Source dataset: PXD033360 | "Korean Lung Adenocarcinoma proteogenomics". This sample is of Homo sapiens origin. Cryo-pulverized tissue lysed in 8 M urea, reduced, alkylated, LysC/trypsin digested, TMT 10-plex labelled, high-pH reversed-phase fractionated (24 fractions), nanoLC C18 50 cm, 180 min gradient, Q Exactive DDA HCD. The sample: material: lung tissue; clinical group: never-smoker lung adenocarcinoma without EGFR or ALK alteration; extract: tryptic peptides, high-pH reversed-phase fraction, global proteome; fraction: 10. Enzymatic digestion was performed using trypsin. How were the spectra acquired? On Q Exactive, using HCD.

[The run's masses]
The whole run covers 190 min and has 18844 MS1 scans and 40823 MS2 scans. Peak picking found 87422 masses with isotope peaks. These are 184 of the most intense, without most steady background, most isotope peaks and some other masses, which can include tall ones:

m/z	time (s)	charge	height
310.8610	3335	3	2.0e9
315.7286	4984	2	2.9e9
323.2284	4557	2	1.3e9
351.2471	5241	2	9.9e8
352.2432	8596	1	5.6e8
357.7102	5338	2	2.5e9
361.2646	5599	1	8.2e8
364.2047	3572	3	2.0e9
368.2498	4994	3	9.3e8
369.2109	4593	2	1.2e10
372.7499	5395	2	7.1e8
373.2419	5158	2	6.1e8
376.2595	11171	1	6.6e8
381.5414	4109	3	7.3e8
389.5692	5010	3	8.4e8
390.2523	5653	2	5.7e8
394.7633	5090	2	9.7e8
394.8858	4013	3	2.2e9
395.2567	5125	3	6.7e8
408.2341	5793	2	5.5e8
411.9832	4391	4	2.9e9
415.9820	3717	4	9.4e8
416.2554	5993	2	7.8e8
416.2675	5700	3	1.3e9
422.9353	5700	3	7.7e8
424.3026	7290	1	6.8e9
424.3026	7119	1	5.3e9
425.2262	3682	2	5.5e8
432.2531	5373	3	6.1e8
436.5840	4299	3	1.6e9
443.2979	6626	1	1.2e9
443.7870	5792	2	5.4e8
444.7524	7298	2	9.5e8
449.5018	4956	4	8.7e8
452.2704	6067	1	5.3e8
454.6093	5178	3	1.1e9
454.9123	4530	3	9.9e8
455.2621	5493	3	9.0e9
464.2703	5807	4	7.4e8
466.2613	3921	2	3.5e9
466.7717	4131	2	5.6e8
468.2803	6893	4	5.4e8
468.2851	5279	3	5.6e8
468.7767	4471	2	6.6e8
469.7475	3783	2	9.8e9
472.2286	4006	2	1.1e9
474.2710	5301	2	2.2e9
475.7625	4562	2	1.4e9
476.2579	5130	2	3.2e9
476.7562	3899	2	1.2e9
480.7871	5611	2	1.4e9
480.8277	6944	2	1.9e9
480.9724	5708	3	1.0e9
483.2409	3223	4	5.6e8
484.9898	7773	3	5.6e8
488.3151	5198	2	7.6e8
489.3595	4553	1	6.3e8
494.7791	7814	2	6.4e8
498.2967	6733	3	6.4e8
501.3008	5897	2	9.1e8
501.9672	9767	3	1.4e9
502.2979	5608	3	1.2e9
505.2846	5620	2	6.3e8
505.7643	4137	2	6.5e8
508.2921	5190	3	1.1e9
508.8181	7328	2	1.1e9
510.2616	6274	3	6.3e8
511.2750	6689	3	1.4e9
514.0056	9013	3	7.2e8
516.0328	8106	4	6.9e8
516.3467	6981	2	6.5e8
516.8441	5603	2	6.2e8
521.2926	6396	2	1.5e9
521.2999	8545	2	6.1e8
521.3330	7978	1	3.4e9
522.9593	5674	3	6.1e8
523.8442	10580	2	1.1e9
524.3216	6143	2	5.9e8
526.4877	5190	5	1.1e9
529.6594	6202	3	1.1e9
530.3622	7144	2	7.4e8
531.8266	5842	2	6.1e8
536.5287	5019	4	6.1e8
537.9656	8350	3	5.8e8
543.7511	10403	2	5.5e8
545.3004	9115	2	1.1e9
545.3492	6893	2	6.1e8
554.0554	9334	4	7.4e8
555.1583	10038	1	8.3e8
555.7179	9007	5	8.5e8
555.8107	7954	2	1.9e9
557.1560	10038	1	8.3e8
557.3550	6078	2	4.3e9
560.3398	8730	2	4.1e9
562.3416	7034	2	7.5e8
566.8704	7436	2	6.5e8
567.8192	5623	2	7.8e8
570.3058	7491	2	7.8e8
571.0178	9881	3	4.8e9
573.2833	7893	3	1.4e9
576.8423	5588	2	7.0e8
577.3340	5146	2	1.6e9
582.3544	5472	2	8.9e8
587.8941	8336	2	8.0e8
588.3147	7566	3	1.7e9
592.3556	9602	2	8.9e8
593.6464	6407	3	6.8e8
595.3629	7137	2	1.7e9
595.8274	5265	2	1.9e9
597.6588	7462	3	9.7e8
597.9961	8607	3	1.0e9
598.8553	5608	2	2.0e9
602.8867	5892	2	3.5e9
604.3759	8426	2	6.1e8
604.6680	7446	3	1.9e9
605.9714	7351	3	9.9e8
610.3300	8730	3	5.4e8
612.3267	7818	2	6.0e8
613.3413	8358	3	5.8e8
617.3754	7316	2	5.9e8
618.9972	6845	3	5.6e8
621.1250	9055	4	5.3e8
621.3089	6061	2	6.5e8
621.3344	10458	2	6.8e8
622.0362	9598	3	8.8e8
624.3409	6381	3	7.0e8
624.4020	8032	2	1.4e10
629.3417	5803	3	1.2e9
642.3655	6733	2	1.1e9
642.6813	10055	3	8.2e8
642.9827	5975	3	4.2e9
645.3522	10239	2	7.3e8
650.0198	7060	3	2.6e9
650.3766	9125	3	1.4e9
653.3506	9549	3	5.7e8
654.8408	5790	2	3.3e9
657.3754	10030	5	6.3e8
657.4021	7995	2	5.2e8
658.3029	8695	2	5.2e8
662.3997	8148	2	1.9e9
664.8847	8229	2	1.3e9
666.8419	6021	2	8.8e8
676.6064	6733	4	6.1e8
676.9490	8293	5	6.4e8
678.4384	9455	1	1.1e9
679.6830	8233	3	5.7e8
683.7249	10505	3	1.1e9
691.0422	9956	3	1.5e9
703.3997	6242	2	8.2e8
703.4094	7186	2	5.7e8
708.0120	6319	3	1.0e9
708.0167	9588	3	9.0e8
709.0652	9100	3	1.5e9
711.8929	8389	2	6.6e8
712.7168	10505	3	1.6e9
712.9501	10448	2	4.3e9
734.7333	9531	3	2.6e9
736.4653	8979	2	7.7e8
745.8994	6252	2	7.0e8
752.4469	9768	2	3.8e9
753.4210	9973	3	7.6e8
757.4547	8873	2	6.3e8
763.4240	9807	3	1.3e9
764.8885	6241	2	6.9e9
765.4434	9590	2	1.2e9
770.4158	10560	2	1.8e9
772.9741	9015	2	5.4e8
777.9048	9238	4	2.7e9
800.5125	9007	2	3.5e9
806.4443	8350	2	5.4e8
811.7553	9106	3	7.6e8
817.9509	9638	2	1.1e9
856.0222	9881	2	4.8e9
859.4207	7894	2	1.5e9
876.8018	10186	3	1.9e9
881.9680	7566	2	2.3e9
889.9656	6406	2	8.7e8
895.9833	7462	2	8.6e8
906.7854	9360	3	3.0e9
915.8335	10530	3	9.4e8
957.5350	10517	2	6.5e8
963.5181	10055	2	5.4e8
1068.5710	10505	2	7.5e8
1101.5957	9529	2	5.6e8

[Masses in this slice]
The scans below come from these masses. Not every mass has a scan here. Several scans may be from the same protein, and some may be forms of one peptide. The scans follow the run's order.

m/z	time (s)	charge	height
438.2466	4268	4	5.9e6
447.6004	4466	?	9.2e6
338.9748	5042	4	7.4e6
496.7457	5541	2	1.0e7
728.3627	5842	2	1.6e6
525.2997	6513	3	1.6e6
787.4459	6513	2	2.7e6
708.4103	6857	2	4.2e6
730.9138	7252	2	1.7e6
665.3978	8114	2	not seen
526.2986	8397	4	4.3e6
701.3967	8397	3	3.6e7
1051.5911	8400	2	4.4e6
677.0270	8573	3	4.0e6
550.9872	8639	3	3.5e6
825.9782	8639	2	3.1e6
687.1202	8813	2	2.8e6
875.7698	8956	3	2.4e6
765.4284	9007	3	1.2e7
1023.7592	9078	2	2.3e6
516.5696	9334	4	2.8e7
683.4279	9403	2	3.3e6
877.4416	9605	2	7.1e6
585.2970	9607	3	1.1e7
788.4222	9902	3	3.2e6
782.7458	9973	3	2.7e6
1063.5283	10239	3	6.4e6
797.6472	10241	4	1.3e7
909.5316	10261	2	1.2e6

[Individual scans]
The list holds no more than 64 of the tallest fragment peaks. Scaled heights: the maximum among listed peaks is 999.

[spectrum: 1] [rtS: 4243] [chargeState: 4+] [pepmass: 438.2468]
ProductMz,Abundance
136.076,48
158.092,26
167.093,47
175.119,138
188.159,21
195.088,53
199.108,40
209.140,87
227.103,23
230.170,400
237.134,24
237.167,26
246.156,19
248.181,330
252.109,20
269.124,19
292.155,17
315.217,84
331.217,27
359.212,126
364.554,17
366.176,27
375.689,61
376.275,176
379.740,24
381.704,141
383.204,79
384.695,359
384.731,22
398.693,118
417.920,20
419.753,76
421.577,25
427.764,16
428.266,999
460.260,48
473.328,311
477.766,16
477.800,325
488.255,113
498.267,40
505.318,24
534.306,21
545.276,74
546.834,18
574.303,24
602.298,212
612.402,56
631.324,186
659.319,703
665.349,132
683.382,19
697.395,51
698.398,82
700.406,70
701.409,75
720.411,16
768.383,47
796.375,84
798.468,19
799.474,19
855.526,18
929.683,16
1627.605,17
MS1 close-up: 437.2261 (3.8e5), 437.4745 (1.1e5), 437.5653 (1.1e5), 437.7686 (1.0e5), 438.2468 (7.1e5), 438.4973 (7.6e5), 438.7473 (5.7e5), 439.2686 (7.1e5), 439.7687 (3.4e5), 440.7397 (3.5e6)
Assignment: [TMT6plex]-EEGGGHVPERPK[TMT6plex]
Estimated probability: 99%
Protein: Lymphocyte-specific protein 1 (LSP1, P33241)
Fragment matches:
ion	m/z
GH-CO internal	167.093
GH internal	195.088
PE-CO internal	199.108
HV-CO internal	209.140
PE internal	227.103
cleaved tag	230.170
HV internal	237.134
y2++	237.167
GGH internal	252.109
y3++	315.217
a1	331.217
b1	359.212
y7+++	364.554
y1	376.275
y4++	379.740
PER internal	383.204
b6++	398.693
y5-NH3++	419.753
y10+++	421.577
y5++	428.266
a2	460.260
y2	473.328
y6++	477.800
b2	488.255
b3	545.276
a4	574.303
b4	602.298
y3-NH3	612.402
a5	631.324
b5	659.319
a6	768.383
b6	796.375
y5	855.526

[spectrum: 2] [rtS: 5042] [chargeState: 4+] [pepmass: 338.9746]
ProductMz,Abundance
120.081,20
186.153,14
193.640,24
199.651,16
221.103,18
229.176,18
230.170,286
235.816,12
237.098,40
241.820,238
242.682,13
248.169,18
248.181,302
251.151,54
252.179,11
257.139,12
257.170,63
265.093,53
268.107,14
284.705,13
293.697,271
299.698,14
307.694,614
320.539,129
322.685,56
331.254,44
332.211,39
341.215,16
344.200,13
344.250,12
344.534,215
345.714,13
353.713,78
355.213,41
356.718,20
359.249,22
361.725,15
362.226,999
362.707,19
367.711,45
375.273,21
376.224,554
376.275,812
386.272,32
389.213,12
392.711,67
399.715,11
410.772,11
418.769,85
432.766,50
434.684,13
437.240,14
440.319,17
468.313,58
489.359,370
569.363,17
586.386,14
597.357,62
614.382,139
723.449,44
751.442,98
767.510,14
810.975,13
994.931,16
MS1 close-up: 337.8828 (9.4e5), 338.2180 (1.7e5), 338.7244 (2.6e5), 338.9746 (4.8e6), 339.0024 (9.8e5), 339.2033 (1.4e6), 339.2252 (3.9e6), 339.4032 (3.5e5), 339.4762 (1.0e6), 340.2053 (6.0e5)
Assignment: [TMT6plex]-RVEHILK[TMT6plex]
Estimated probability: 95%
Protein: Disabled homolog 2-interacting protein (DAB2IP, Q5VWQ8)
Fragment matches:
ion	m/z
b1++	193.640
cleaved tag	230.170
b4+++	251.151
b3++	307.694
y1-NH3	359.249
b4-NH3++	367.711
b4++	376.224
y1	376.275
b1	386.272
b5++	432.766
b2-NH3	468.313
y2	489.359
a3	586.386
b3-NH3	597.357
b3	614.382
a4	723.449
b4	751.442

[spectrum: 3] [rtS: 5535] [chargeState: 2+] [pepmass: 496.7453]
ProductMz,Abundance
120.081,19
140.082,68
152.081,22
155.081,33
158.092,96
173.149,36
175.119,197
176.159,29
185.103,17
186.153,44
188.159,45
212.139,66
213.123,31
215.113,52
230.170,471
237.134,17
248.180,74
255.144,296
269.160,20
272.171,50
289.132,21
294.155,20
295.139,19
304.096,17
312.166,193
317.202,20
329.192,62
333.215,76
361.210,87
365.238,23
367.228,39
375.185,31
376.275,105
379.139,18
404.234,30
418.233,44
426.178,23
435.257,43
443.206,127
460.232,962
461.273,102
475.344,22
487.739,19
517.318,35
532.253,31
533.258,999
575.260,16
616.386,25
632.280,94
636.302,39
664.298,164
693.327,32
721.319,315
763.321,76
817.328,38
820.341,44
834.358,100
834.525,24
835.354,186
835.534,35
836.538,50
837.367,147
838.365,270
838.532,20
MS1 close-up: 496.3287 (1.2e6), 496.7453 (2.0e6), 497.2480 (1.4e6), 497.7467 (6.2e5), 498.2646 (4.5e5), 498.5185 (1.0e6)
Assignment: [TMT6plex]-MGDMGPR
Estimated probability: 99%
Protein: Paraspeckle component 1 (PSPC1, Q8WXF1)
Fragment matches:
ion	m/z
GP internal	155.081
y1-NH3	158.092
y1	175.119
cleaved tag	230.170
y2-NH3	255.144
y2	272.171
GDM internal	304.096
y3-NH3	312.166
y3	329.192
a1	333.215
b1	361.210
b2	418.233
y4-NH3	443.206
y4	460.232
precursor-H2O++	487.739
b3	533.258
y5	575.260
y6	632.280
a4	636.302
b4	664.298
a5	693.327
b5	721.319

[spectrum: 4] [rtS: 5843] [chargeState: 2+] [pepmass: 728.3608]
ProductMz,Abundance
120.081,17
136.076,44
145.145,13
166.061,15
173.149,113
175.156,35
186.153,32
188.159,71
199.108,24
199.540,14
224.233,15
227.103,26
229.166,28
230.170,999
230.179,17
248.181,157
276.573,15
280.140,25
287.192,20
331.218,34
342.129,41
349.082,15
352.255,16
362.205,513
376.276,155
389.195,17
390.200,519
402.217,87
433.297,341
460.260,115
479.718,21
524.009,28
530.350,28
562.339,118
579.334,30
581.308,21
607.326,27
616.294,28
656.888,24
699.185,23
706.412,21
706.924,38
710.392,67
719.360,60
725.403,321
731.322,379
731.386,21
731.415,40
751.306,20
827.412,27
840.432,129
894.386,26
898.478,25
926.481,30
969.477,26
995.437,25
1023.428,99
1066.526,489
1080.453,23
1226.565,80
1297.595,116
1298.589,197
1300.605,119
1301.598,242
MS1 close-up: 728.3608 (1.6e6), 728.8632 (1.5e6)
Assignment: [TMT6plex]-C[Carbamidomethyl]PEDYEGK[TMT6plex]
Estimated probability: 99%
Protein: Protein jagged-1 (JAG1, P78504)
Fragment matches:
ion	m/z
immonium Y	136.076
PE-CO internal	199.108
PE internal	227.103
cleaved tag	230.170
PED internal	342.129
a1	362.205
y1	376.276
b1	390.200
y2	433.297
y3	562.339
b3	616.294
precursor-H2O++	719.360
y4	725.403
b4	731.322
y5	840.432
b5	894.386
y6	969.477
a6	995.437
b6	1023.428
y7	1066.526
b7	1080.453

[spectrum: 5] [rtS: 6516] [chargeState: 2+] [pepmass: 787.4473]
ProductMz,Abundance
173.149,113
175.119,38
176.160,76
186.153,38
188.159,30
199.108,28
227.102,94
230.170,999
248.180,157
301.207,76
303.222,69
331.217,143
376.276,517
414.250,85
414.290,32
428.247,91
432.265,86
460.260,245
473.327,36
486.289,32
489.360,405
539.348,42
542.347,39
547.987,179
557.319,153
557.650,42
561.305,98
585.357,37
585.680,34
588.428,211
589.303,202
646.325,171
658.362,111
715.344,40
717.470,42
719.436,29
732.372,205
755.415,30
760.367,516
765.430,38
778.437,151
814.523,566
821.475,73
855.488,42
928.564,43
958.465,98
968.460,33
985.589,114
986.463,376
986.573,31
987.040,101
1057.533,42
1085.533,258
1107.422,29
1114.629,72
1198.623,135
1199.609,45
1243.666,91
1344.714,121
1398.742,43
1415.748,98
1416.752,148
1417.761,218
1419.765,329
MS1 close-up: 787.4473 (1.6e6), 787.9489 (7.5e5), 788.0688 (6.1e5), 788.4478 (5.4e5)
Assignment: [TMT6plex]-TEEGNPEVLK[TMT6plex]
Estimated probability: 99%
Protein: Son of sevenless homolog 1 (SOS1, Q07889)
Fragment matches:
ion	m/z
PE-CO internal	199.108
PE internal	227.102
cleaved tag	230.170
a1	303.222
b1	331.217
y1	376.276
a2	432.265
b2	460.260
y2	489.360
a3	561.305
y3	588.428
b3	589.303
b4	646.325
y4	717.470
a5	732.372
b5	760.367
precursor-H2O++	778.437
y5	814.523
y6	928.564
a7	958.465
b7-H2O	968.460
y7	985.589
b7	986.463
a8	1057.533
b8	1085.533
y8	1114.629
b9	1198.623
y9	1243.666

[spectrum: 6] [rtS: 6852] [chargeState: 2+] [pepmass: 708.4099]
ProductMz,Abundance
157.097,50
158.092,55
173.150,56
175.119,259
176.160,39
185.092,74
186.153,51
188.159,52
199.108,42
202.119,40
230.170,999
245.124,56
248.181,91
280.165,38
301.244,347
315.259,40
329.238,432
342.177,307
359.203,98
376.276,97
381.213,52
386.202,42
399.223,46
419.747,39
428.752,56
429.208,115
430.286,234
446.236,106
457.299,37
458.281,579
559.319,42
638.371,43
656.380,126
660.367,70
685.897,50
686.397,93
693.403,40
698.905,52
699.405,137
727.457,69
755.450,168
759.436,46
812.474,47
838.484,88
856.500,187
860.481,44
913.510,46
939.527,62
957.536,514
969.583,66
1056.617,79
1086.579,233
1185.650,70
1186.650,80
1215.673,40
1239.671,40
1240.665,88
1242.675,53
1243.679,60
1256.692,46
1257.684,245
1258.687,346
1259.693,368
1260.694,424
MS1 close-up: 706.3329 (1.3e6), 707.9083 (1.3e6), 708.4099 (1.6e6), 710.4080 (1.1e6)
Assignment: [TMT6plex]-VEPTVTISPSR at M+1
Estimated probability: 99%
Protein: HLA class II histocompatibility antigen, DQ beta 1 chain (HLA-DQB1, P01920) (or a close relative)
Fragment matches:
ion	m/z
SP-CO internal	157.097
y1-NH3	158.092
y1	175.119
SP internal	185.092
PT internal	199.108
cleaved tag	230.170
y2-NH3	245.124
y5++	280.165
a1	301.244
b1	329.238
y3-NH3	342.177
y3	359.203
PTVT internal	399.223
y4-NH3	429.208
a2	430.286
y4	446.236
b2	458.281
y5	559.319
b4-H2O	638.371
b4	656.380
y6	660.367
precursor-H2O++	698.905
precursor-H2O++ M+1	699.405
a5	727.457
b5	755.450
y7	759.436
b6-H2O	838.484
b6	856.500
y8	860.481
y9-H2O	939.527
y9	957.536
b7	969.583
b8	1056.617
y10	1086.579

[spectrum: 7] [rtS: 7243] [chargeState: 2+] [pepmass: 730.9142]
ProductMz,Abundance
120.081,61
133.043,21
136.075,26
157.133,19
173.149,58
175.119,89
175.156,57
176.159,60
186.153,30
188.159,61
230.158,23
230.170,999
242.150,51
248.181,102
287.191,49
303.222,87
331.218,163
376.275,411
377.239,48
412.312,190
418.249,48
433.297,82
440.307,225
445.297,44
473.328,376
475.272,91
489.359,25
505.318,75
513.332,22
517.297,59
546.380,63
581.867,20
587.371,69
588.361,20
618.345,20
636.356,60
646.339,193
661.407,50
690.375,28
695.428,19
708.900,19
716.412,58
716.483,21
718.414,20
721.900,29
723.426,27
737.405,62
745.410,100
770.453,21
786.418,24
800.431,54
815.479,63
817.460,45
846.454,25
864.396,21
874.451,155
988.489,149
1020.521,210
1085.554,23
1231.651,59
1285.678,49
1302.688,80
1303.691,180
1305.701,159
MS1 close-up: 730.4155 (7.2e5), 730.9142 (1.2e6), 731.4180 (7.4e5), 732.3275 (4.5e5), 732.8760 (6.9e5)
Assignment: [TMT6plex]-TWEVENPK[TMT6plex]
Estimated probability: 99%
Protein: WD repeat-containing protein 70 (WDR70, Q9NW82)
Fragment matches:
ion	m/z
cleaved tag	230.170
a1	303.222
b1	331.218
y1	376.275
y2	473.328
b2	517.297
y3	587.371
a3	618.345
b3	646.339
y4	716.412
precursor-H2O++	721.900
b4	745.410
y5	815.479
a5	846.454
b5	874.451
b6	988.489
b7	1085.554

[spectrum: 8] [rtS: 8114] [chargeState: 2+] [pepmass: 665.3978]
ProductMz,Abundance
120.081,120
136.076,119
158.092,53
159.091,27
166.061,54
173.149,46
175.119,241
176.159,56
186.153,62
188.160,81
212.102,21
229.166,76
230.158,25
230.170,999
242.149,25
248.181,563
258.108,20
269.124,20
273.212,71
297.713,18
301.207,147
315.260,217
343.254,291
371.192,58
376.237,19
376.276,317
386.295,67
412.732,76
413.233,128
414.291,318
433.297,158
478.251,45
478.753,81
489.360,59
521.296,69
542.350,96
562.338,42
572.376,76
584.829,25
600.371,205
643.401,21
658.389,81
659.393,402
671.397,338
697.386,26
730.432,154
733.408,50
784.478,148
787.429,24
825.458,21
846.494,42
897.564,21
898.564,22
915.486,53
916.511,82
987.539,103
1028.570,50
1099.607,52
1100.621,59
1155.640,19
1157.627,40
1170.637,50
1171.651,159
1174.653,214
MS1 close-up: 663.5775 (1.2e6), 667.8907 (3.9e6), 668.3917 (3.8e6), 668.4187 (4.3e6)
Assignment: [TMT6plex]-IAWAPEGK[TMT6plex]
Estimated probability: 99%
Protein: General transcription factor IIH subunit 1 (GTF2H1, P32780)
Fragment matches:
ion	m/z
immonium W	159.091
cleaved tag	230.170
a1	315.260
b1	343.254
y1	376.276
a2	386.295
b2	414.291
y2	433.297
y3	562.338
a3	572.376
b3	600.371
y4	659.393
y5	730.432
y6	916.511
y7	987.539

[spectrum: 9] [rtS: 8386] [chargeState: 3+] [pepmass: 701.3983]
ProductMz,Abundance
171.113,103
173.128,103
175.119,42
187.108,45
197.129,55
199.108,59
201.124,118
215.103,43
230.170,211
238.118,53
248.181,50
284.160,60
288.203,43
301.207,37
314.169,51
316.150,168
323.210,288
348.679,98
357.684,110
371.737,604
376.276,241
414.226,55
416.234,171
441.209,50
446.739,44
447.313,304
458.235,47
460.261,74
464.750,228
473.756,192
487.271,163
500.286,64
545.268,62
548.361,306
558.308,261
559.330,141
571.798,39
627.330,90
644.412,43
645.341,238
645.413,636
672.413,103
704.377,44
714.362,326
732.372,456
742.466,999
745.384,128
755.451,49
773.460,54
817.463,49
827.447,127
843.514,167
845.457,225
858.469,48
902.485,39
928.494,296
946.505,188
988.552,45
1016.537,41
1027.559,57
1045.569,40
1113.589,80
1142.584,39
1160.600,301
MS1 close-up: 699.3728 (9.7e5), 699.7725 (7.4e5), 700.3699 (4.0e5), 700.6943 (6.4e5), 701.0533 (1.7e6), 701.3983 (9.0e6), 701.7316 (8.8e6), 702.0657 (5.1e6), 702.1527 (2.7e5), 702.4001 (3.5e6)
Assignment: [TMT6plex]-ADAASSLTVDVTPPTAK[TMT6plex]
Estimated probability: 99%
Protein: Golgi reassembly-stacking protein 2 (GORASP2, Q9H8Y8)
Fragment matches:
ion	m/z
TP-CO internal	171.113
SL-CO internal	173.128
VD-CO internal	187.108
TP internal	199.108
SL internal	201.124
VD internal	215.103
cleaved tag	230.170
b1	301.207
VDV internal	314.169
TVD internal	316.150
y4++	323.210
y5++	371.737
y1	376.276
b2	416.234
y2	447.313
b3	487.271
y3	548.361
b4	558.308
b5-H2O	627.330
b5	645.341
y4	645.413
a6	704.377
b6-H2O	714.362
b6	732.372
y5	742.466
a7	817.463
b7-H2O	827.447
y6	843.514
b7	845.457
b8-H2O	928.494
b8	946.505
b9-H2O	1027.559
b9	1045.569
b10-H2O	1142.584
b10	1160.600

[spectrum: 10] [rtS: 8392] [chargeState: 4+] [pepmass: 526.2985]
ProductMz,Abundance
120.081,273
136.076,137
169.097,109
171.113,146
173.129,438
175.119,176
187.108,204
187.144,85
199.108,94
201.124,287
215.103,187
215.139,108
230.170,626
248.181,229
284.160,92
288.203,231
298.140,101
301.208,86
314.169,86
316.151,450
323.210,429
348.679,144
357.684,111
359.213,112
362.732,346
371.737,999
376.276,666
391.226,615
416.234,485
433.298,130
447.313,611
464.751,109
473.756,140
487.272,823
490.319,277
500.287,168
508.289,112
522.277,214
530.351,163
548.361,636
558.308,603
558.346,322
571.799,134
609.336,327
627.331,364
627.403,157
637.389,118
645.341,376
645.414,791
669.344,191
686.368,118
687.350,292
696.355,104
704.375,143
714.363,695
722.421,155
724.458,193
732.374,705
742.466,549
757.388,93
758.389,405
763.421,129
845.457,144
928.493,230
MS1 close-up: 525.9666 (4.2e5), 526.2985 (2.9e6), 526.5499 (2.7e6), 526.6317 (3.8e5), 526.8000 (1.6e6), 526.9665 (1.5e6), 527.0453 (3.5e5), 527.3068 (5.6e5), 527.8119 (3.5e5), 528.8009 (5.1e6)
The same neutral mass as scan 9, in a different charge state and at about the same time. Shared peaks include that scan's b7, y1, y2, y3, y4, y4++, y5 and y5++.
Assignment: [TMT6plex]-ADAASSLTVDVTPPTAK[TMT6plex]
Estimated probability: 99%
Protein: Golgi reassembly-stacking protein 2 (GORASP2, Q9H8Y8)
Fragment matches:
ion	m/z
TP-CO internal	171.113
SL-CO internal	173.129
VD-CO internal	187.108
LT-CO internal	187.144
TP internal	199.108
SL internal	201.124
VD internal	215.103
LT internal	215.139
cleaved tag	230.170
TVD-H2O internal	298.140
b1	301.208
VDV internal	314.169
TVD internal	316.151
y4++	323.210
y5-H2O++	362.732
y5++	371.737
y1	376.276
b2	416.234
y2	447.313
b3	487.272
y3-H2O	530.351
y3	548.361
b4	558.308
b5-H2O	627.331
y4-H2O	627.403
b5	645.341
y4	645.414
a6	704.375
b6-H2O	714.363
y5-H2O	724.458
b6	732.374
y5	742.466
b7	845.457
b8-H2O	928.493

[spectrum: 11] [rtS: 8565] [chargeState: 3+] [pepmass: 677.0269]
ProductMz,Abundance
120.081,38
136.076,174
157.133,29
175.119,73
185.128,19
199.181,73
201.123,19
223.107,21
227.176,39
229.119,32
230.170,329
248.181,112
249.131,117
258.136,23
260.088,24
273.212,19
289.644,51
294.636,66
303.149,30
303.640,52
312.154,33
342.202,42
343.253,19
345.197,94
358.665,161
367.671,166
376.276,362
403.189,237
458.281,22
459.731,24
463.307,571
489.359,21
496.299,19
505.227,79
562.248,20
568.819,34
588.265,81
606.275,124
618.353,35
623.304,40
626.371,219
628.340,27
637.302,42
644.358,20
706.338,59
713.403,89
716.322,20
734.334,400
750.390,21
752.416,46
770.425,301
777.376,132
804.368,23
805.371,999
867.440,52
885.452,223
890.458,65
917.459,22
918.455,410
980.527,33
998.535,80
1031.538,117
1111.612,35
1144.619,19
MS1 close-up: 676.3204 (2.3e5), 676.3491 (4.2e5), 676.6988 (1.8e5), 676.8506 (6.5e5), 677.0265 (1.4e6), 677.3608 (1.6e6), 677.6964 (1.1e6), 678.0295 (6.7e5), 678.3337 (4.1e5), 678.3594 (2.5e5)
Assignment: [TMT6plex]-DC[Carbamidomethyl]TQAILLDGSYSK[TMT6plex]
Estimated probability: 99%
Protein: RNA polymerase II-associated protein 3 (RPAP3, Q9H6T3)
Fragment matches:
ion	m/z
immonium Y	136.076
AI-CO internal	157.133
AI internal	185.128
IL-CO internal	199.181
LD-CO internal	201.123
IL internal	227.176
LD internal	229.119
cleaved tag	230.170
DGS internal	260.088
LLD internal	342.202
b1	345.197
y1	376.276
y2	463.307
b2	505.227
b3-H2O	588.265
b3	606.275
y3	626.371
a4	706.338
y4	713.403
b4-H2O	716.322
b4	734.334
y5-H2O	752.416
y5	770.425
a5	777.376
b5	805.371
y6-H2O	867.440
y6	885.452
a6	890.458
b6	918.455
y7-H2O	980.527
y7	998.535
b7	1031.538
y8	1111.612
b8	1144.619

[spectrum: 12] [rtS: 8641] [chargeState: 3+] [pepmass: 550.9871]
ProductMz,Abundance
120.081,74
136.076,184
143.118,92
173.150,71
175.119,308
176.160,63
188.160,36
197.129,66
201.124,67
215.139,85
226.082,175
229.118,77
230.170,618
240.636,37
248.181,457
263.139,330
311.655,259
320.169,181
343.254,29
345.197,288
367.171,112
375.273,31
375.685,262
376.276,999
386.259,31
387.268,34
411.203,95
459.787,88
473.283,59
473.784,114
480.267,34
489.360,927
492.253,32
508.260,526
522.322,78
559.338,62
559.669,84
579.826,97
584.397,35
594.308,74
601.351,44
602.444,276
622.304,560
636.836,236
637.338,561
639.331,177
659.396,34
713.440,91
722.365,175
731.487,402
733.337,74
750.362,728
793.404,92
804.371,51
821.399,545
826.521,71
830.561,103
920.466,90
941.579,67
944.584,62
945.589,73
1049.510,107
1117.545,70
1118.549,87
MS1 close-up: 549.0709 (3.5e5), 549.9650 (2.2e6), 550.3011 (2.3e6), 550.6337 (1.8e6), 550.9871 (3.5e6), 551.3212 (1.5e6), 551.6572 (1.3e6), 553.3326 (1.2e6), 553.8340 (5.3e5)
Assignment: [TMT6plex]-DYNQAVEILK[TMT6plex]
Estimated probability: 99%
Protein: Intraflagellar transport protein 88 homolog (IFT88, Q13099)
Fragment matches:
ion	m/z
immonium Y	136.076
VE-CO internal	201.124
VE internal	229.118
cleaved tag	230.170
b1	345.197
y1	376.276
a2	480.267
y2	489.360
b2	508.260
a3	594.308
y3	602.444
b3	622.304
a4	722.365
y4	731.487
b4-NH3	733.337
b4	750.362
a5	793.404
b5-NH3	804.371
b5	821.399
y5	830.561
b6	920.466
b7	1049.510

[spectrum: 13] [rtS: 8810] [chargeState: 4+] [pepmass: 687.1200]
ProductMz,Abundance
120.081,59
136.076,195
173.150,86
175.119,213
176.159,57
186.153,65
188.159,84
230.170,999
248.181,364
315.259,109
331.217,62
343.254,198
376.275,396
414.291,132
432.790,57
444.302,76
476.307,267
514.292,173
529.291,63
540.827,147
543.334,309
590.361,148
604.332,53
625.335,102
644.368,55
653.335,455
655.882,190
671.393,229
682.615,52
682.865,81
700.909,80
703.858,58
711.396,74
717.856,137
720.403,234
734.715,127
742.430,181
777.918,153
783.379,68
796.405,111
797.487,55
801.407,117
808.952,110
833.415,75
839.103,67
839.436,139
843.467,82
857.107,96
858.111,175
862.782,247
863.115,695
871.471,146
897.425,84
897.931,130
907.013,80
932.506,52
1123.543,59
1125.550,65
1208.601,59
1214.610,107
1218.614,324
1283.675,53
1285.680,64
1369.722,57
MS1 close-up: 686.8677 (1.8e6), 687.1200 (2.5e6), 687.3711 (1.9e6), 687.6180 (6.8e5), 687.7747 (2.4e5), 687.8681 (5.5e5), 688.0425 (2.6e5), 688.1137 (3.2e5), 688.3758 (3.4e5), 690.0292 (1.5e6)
Assignment: unknown

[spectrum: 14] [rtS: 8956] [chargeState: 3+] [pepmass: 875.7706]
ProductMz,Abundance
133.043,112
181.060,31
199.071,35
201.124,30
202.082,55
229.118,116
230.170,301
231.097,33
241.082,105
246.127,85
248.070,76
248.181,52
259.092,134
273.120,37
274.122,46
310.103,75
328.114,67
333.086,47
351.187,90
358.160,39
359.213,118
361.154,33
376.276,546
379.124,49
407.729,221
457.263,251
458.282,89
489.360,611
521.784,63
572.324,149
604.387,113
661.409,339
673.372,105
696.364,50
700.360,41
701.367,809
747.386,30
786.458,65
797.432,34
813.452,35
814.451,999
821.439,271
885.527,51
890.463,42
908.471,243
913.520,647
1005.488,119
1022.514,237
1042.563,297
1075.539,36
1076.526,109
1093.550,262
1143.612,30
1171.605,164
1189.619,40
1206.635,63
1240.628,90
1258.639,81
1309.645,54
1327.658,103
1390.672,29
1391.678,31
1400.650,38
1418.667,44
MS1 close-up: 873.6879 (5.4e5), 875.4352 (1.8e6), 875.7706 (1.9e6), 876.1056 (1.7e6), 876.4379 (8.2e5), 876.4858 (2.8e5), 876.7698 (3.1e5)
Assignment: [TMT6plex]-EVNELVEESC[Carbamidomethyl]IANSC[Carbamidomethyl]GDLK[TMT6plex] at M+1
Estimated probability: 99%
Protein: Intraflagellar transport protein 88 homolog (IFT88, Q13099)
Fragment matches:
ion	m/z
immonium C(cam)	133.043
VE-CO internal	201.124
NS internal	202.082
VE internal	229.118
cleaved tag	230.170
EE-CO internal	231.097
EE-H2O internal	241.082
C[Carbamidomethyl]I-CO internal	246.127
SC[Carbamidomethyl] internal	248.070
EE internal	259.092
ANS internal	273.120
C[Carbamidomethyl]I internal	274.122
C[Carbamidomethyl]GD internal	333.086
VEE internal	358.160
b1	359.213
SC[Carbamidomethyl]I internal	361.154
y1	376.276
b2	458.282
y2	489.360
b3	572.324
y3	604.387
y4	661.409
a4	673.372
b4	701.367
a5	786.458
b5-NH3	797.432
b5	814.451
y5	821.439
a6	885.527
y6-H2O	890.463
y6	908.471
b6	913.520
y7-NH3	1005.488
y7	1022.514
b7	1042.563
y8-H2O	1075.539
y8-NH3	1076.526
y8	1093.550
a8	1143.612
b8	1171.605
y9-NH3	1189.619
y9	1206.635
b9-H2O	1240.628
b9	1258.639
a10	1390.672
a10 M+1	1391.678
b10-H2O	1400.650
b10	1418.667

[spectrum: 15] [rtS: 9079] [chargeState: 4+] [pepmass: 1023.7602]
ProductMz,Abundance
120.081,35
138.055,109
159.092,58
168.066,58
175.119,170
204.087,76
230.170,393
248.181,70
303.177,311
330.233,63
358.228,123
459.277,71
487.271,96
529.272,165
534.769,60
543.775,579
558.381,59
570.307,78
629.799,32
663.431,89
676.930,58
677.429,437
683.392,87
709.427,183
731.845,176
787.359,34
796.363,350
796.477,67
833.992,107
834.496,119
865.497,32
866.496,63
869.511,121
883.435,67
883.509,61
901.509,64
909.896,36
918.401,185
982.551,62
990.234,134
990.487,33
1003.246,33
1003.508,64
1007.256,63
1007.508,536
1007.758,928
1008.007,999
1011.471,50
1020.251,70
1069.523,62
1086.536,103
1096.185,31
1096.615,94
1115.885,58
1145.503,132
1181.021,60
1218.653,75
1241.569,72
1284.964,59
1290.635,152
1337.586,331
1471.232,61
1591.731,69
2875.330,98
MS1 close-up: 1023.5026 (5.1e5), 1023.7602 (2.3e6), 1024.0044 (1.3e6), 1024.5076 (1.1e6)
Assignment: [TMT6plex]-QEM[Oxidation]LLSLK[TMT6plex]PSEAPELDEDEGFGDWSQRPEQR at M+1
Estimated probability: 90%
Protein: Lymphocyte-specific protein 1 (LSP1, P33241)
Fragment matches:
ion	m/z
immonium F	120.081
immonium W	159.092
y1	175.119
cleaved tag	230.170
y2	303.177
a1	330.233
b1	358.228
a2	459.277
b2	487.271
y4	529.272
y8-H2O++	534.769
y8++	543.775
SLK[TMT6plex] internal	558.381
b3-CH4SO	570.307
y10++	629.799
b4-CH4SO	683.392
b8++	709.427
y12++	731.845
y13-H2O++	787.359
y13++	796.363
b5-CH4SO	796.477
y7-NH3	883.435
b6-CH4SO	883.509
b12++	901.509
y15++	918.401
precursor-CH4SO++++	1007.508
precursor-CH4SO++++ M+1	1007.758
precursor-CH4SO++++ M+2	1008.007
y8-NH3	1069.523
y8	1086.536
y19++	1145.503
y20++	1181.021
y10-NH3	1241.569
y23++	1337.586
y13	1591.731

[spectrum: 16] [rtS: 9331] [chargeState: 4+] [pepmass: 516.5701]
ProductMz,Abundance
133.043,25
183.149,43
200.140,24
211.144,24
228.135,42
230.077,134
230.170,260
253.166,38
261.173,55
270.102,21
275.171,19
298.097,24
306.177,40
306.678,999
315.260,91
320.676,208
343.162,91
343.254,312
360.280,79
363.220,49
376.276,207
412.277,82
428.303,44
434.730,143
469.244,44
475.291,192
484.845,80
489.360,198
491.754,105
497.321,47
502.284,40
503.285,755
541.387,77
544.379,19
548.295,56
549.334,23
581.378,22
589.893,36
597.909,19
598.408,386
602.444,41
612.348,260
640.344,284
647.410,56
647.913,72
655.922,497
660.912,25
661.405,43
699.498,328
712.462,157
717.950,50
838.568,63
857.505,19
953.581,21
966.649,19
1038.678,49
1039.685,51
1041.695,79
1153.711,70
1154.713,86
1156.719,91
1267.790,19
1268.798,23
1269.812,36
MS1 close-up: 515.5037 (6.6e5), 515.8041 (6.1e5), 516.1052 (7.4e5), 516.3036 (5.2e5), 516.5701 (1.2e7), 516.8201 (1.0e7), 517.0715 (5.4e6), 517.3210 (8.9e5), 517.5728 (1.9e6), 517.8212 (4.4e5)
Assignment: [TMT6plex]-LC[Carbamidomethyl]HLDNLLRPLLK[TMT6plex]
Estimated probability: 99%
Protein: Non-homologous end-joining factor 1 (NHEJ1, Q9H9Q4)
Fragment matches:
ion	m/z
immonium C(cam)	133.043
PL-CO internal	183.149
NL-CO internal	200.140
PL internal	211.144
NL internal	228.135
DN internal	230.077
cleaved tag	230.170
C[Carbamidomethyl]H-CO internal	270.102
C[Carbamidomethyl]H internal	298.097
a1	315.260
b3++	320.676
LDN internal	343.162
b1	343.254
y1	376.276
y5++	428.303
b5++	434.730
a2	475.291
y6++	484.845
y2	489.360
b6++	491.754
NLLR internal	497.321
b2	503.285
y7++	541.387
b7++	548.295
y8-NH3++	589.893
y8++	598.408
y3	602.444
a3	612.348
b3	640.344
y9-NH3++	647.410
y9-NH3++ M+1	647.913
y9++	655.922
y4	699.498
y10++	712.462
y5-NH3	838.568

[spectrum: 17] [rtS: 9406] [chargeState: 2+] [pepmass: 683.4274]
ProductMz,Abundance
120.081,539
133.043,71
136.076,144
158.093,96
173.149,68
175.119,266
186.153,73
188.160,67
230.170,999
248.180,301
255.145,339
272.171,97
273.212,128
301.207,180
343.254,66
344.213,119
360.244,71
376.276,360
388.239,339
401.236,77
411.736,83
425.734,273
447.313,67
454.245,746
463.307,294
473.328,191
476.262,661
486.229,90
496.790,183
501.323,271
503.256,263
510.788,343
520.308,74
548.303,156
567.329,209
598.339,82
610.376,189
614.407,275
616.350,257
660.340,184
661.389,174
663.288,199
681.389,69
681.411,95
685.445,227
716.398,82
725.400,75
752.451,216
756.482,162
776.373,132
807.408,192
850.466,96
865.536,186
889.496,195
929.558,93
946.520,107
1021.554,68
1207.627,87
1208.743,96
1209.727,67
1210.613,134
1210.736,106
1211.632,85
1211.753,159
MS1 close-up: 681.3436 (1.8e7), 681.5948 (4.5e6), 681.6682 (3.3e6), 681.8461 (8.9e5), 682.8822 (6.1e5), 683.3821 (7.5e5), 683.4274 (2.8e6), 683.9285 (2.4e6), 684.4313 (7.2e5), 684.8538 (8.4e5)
Assignment: [TMT6plex]-ASILAAFSK[TMT6plex]
Estimated probability: 99%
Protein: Adenylate kinase 2, mitochondrial (AK2, P54819)
Fragment matches:
ion	m/z
immonium F	120.081
cleaved tag	230.170
a1	273.212
b1	301.207
a2	360.244
y1	376.276
b2	388.239
y2	463.307
a3	473.328
b3	501.323
y3	610.376
b4	614.407
y4	681.411
b5	685.445
y5	752.451
b6	756.482
y6	865.536

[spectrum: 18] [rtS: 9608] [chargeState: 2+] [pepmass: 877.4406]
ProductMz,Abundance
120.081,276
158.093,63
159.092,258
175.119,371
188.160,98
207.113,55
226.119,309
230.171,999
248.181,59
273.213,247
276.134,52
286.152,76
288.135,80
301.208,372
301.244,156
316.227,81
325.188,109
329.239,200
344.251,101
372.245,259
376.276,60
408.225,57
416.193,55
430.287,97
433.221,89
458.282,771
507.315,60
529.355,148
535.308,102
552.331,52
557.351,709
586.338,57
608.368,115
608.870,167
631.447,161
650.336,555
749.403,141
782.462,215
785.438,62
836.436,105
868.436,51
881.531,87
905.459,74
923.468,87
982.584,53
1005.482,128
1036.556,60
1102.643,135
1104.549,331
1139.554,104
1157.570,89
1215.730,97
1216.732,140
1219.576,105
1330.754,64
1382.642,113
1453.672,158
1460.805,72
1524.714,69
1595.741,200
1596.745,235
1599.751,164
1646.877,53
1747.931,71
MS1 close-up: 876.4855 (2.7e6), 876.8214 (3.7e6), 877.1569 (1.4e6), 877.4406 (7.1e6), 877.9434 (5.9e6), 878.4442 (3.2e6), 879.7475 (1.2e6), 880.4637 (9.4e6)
Assignment: [TMT6plex]-AAYDVSSFSFFQR
Estimated probability: 99%
Protein: Synaptobrevin homolog YKT6 (YKT6, O15498)
Fragment matches:
ion	m/z
immonium F	120.081
y1-NH3	158.093
y1	175.119
cleaved tag	230.171
a1	273.213
y2-NH3	286.152
b1	301.208
a2	344.251
b2	372.245
y3-NH3	433.221
a3	507.315
b3	535.308
b4	650.336
b5	749.403
b6	836.436
precursor-H2O++	868.436
b7-H2O	905.459
b7	923.468
y8	1005.482
y9	1104.549
b9-H2O	1139.554
b9	1157.570
y10	1219.576
y11	1382.642
y12	1453.672

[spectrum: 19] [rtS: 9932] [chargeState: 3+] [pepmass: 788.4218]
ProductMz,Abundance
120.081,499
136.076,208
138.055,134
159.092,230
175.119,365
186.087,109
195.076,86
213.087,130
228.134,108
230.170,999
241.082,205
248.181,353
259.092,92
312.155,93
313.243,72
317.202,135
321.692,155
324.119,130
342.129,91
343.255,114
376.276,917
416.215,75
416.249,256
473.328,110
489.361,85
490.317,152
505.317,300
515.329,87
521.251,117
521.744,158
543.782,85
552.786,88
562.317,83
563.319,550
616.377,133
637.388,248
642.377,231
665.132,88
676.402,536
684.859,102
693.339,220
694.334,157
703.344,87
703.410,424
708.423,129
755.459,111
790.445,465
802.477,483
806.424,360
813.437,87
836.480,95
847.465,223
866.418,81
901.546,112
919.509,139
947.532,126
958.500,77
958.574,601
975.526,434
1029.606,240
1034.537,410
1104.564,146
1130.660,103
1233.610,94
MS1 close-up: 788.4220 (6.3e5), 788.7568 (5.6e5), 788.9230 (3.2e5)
Assignment: [TMT6plex]-WFLNGQEETAGVVSTNLIR
Estimated probability: 99%
Protein: HLA class II histocompatibility antigen, DP beta 1 chain (HLA-DPB1, P04440)
Fragment matches:
ion	m/z
immonium F	120.081
immonium W	159.092
y1	175.119
GQ internal	186.087
LN internal	228.134
cleaved tag	230.170
EE-H2O internal	241.082
EE internal	259.092
STNL internal	416.215
b1	416.249
y4	515.329
b2	563.319
y5	616.377
b3	676.402
y6	703.410
b4	790.445
y7	802.477
b5	847.465
y8	901.546
a6	947.532
b6-NH3	958.500
y9	958.574
b6	975.526
y10	1029.606
b7	1104.564
y11	1130.660
b8	1233.610

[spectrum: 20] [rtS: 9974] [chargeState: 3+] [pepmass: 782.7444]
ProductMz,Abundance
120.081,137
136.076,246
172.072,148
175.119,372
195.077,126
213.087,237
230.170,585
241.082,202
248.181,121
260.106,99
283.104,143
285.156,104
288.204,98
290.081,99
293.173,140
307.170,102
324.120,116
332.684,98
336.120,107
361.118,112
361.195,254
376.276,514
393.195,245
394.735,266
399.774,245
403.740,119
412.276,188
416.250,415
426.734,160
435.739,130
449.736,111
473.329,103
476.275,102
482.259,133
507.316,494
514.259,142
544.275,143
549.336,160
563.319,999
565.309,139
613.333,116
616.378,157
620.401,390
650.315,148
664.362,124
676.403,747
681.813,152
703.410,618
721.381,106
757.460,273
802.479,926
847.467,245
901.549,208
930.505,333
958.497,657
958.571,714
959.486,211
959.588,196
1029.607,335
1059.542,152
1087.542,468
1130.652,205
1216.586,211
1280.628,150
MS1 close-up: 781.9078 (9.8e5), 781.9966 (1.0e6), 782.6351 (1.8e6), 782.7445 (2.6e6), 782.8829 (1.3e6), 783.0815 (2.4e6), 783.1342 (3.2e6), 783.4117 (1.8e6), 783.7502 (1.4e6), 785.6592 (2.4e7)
Relative to scan 19, this peptide measures about 17.03 Da lighter. The peaks in common include scan 19's y1, y5, y6, y7, y8, y9, y10 and y11. Shifted by that mass: that scan's b6 to 958.497, b7 to 1087.542, b8 to 1216.586.
Assignment: [TMT6plex]-WFLNGQ[Ammonia-loss]EETAGVVSTNLIR
Estimated probability: 70%
Protein: HLA class II histocompatibility antigen, DP beta 1 chain (HLA-DPB1, P04440), if the peptide is right
Fragment matches:
ion	m/z
immonium F	120.081
NG internal	172.072
y1	175.119
Q[Ammonia-loss]E-CO internal	213.087
cleaved tag	230.170
Q[Ammonia-loss]E internal	241.082
NGQ[Ammonia-loss] internal	283.104
LNG internal	285.156
y2	288.204
b1	416.250
b2	563.319
y5	616.378
b3	676.403
y6	703.410
y7	802.479
b5	847.467
y8	901.549
a6	930.505
b6	958.497
y9	958.571
y10	1029.607
a7	1059.542
b7	1087.542
y11	1130.652
b8	1216.586

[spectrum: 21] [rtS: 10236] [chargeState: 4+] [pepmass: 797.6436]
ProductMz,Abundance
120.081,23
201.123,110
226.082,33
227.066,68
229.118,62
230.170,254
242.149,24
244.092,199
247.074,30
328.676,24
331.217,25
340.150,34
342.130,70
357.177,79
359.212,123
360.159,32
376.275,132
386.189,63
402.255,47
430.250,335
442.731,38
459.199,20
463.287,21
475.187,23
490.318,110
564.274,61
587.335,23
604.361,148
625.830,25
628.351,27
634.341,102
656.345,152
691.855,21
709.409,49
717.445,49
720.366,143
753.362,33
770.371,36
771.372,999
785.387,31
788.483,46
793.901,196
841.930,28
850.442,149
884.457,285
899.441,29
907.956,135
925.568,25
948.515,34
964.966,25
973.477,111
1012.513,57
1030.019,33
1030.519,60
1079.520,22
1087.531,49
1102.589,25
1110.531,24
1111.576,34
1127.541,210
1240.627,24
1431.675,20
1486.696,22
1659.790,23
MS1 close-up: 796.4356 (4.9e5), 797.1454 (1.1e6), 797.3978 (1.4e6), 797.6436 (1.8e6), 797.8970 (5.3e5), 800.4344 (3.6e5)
Assignment: [TMT6plex]-EAPEDIQDLMDIFGDRYC[Carbamidomethyl]ALNNK[TMT6plex] at M+2
Estimated probability: 90%
Protein: GTPase IMAP family member 4 (GIMAP4, Q9NUV9)
Fragment matches:
ion	m/z
immonium F	120.081
DI-CO internal	201.123
DI internal	229.118
cleaved tag	230.170
IQ internal	242.149
QD internal	244.092
MD internal	247.074
a1	331.217
PED internal	342.130
DIQ internal	357.177
b1	359.212
DLM internal	360.159
y1	376.275
a2	402.255
b2	430.250
C[Carbamidomethyl]ALN internal	459.199
DLMD internal	475.187
y2	490.318
y3-NH3	587.335
y3	604.361
y8-NH3++	625.830
a4	628.351
y8++	634.341
b4	656.345
y9++	691.855
y4	717.445
y10++	720.366
b5-H2O	753.362
b5	771.372
y11-NH3++	785.387
y5	788.483
y11++	793.901
y12-NH3++	841.930
y12++	850.442
b6	884.457
y13-NH3++	899.441
y13++	907.956
y6	948.515
y14-NH3++	964.966
y14++	973.477
b7	1012.513
y15++	1030.019
y15++ M+1	1030.519
y16++	1087.531
y7	1111.576
b8	1127.541
b9	1240.627
b11	1486.696

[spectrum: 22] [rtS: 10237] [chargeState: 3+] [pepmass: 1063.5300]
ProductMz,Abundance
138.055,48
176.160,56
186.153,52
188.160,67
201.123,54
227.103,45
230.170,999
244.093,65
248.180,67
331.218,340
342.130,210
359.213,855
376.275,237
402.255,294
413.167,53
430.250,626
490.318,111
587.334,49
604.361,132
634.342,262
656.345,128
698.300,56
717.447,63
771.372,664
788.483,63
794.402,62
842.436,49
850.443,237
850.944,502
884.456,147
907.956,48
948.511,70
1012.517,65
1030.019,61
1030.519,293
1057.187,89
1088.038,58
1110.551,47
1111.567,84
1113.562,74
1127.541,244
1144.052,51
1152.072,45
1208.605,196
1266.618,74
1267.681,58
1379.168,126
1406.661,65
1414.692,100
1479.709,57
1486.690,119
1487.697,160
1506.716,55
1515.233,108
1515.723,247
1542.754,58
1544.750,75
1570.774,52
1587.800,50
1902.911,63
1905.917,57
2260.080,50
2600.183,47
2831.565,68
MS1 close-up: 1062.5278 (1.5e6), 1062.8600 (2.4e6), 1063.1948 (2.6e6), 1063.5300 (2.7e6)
Assignment: [TMT6plex]-EAPEDIQDLMDIFGDRYC[Carbamidomethyl]ALNNK[TMT6plex] at M+3
Estimated probability: 99%
Protein: GTPase IMAP family member 4 (GIMAP4, Q9NUV9)
Fragment matches:
ion	m/z
PE internal	227.103
cleaved tag	230.170
QD internal	244.093
a1	331.218
PED internal	342.130
b1	359.213
y1	376.275
a2	402.255
APED internal	413.167
b2	430.250
y2	490.318
y3-NH3	587.334
y3	604.361
y8++	634.342
b4	656.345
PEDIQD internal	698.300
y4	717.447
b5	771.372
y5	788.483
y12++	850.443
y12++ M+1	850.944
b6	884.456
y13++	907.956
y6	948.511
b7	1012.517
y15++	1030.019
y15++ M+1	1030.519
y7	1111.567
b8	1127.541
y8	1267.681
b11	1486.690
b11 M+1	1487.697

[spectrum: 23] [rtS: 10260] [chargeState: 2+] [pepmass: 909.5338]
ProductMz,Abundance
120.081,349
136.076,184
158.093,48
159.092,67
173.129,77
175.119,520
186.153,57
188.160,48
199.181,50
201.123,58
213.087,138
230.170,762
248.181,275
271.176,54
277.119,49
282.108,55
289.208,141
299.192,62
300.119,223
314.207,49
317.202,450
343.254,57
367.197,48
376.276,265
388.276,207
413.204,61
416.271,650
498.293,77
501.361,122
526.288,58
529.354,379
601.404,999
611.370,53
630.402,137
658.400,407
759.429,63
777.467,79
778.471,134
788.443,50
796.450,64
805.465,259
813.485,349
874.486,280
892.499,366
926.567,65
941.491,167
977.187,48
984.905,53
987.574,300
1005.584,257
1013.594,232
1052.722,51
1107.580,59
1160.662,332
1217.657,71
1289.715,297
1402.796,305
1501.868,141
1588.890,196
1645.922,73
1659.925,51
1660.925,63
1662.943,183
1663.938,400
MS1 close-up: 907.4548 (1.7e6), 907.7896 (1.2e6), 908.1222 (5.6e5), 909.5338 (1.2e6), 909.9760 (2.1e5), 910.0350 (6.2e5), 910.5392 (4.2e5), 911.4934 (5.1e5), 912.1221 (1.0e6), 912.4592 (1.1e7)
Assignment: [TMT6plex]-SVIEFSIPDSLLIR
Estimated probability: 99%
Protein: Adenylate kinase 2, mitochondrial (AK2, P54819)
Fragment matches:
ion	m/z
immonium F	120.081
y1-NH3	158.093
SI-CO internal	173.129
y1	175.119
SI internal	201.123
PD internal	213.087
cleaved tag	230.170
y2-NH3	271.176
EF internal	277.119
PDS-H2O internal	282.108
a1	289.208
PDS internal	300.119
SLL internal	314.207
b1	317.202
a2	388.276
SIPD internal	413.204
b2	416.271
y9-H2O++	498.293
a3	501.361
PDSLL internal	526.288
b3	529.354
y5	601.404
a4	630.402
b4	658.400
a5	777.467
y7-NH3	796.450
b5	805.465
y7	813.485
b6-H2O	874.486
b6	892.499
y8	926.567
b7-H2O	987.574
b7	1005.584
y9	1013.594
y10	1160.662
b9	1217.657
y11	1289.715
y12	1402.796
y13	1501.868

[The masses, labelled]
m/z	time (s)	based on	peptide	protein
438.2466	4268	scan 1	[TMT6plex]-EEGGGHVPERPK[TMT6plex]	LSP1
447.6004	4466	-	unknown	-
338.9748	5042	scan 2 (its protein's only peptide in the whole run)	[TMT6plex]-RVEHILK[TMT6plex]	DAB2IP (rests on one peptide)
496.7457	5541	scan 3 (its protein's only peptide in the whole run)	[TMT6plex]-MGDMGPR	PSPC1 (rests on one peptide)
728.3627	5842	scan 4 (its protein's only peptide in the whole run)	[TMT6plex]-C[Carbamidomethyl]PEDYEGK[TMT6plex]	JAG1 (rests on one peptide)
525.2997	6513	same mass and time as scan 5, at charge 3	[TMT6plex]-TEEGNPEVLK[TMT6plex]	SOS1
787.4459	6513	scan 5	[TMT6plex]-TEEGNPEVLK[TMT6plex]	SOS1
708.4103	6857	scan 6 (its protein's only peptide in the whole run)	[TMT6plex]-VEPTVTISPSR at M+1	HLA-DQB1 (or a close relative) (rests on one peptide)
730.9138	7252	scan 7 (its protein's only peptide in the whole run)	[TMT6plex]-TWEVENPK[TMT6plex]	WDR70 (rests on one peptide)
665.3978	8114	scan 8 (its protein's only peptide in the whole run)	[TMT6plex]-IAWAPEGK[TMT6plex]	GTF2H1 (rests on one peptide)
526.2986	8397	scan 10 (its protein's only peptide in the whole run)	[TMT6plex]-ADAASSLTVDVTPPTAK[TMT6plex]	GORASP2 (rests on one peptide)
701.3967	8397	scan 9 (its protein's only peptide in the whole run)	[TMT6plex]-ADAASSLTVDVTPPTAK[TMT6plex]	GORASP2 (rests on one peptide)
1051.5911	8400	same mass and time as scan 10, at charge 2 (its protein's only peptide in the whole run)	[TMT6plex]-ADAASSLTVDVTPPTAK[TMT6plex]	GORASP2 (rests on one peptide)
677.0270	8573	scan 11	[TMT6plex]-DC[Carbamidomethyl]TQAILLDGSYSK[TMT6plex]	RPAP3
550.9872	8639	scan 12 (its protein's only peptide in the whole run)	[TMT6plex]-DYNQAVEILK[TMT6plex]	IFT88 (rests on one peptide)
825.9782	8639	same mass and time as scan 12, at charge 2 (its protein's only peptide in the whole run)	[TMT6plex]-DYNQAVEILK[TMT6plex]	IFT88 (rests on one peptide)
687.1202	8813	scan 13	unknown	-
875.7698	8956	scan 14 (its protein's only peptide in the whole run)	[TMT6plex]-EVNELVEESC[Carbamidomethyl]IANSC[Carbamidomethyl]GDLK[TMT6plex] at M+1	IFT88 (rests on one peptide)
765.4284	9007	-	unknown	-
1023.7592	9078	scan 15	[TMT6plex]-QEM[Oxidation]LLSLK[TMT6plex]PSEAPELDEDEGFGDWSQRPEQR at M+1	LSP1
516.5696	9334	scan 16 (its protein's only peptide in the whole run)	[TMT6plex]-LC[Carbamidomethyl]HLDNLLRPLLK[TMT6plex]	NHEJ1 (rests on one peptide)
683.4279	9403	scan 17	[TMT6plex]-ASILAAFSK[TMT6plex]	AK2
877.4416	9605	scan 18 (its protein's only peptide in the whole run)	[TMT6plex]-AAYDVSSFSFFQR	YKT6 (rests on one peptide)
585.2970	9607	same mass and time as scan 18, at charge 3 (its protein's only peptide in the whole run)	[TMT6plex]-AAYDVSSFSFFQR	YKT6 (rests on one peptide)
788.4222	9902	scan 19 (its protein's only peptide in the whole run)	[TMT6plex]-WFLNGQEETAGVVSTNLIR	HLA-DPB1 (rests on one peptide)
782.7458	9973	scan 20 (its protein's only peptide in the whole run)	[TMT6plex]-WFLNGQ[Ammonia-loss]EETAGVVSTNLIR (uncertain)	HLA-DPB1, if the peptide is right (rests on one peptide)
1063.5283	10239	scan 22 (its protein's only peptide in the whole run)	[TMT6plex]-EAPEDIQDLMDIFGDRYC[Carbamidomethyl]ALNNK[TMT6plex] at M+3	GIMAP4 (rests on one peptide)
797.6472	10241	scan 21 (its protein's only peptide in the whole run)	[TMT6plex]-EAPEDIQDLMDIFGDRYC[Carbamidomethyl]ALNNK[TMT6plex] at M+2	GIMAP4 (rests on one peptide)
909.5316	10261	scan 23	[TMT6plex]-SVIEFSIPDSLLIR	AK2

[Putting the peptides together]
- Scans 1 and 15: 2 peptides of Lymphocyte-specific protein 1 (LSP1, P33241). These scans cover residues 49-91 of its 339 residues.
- Scans 12 and 14: 2 peptides of Intraflagellar transport protein 88 homolog (IFT88, Q13099). These scans cover residues 144-162 and 430-439 of its 824 residues.
- Scans 17 and 23: 2 peptides of Adenylate kinase 2, mitochondrial (AK2, P54819). These scans cover residues 124-137 and 221-229 of its 239 residues.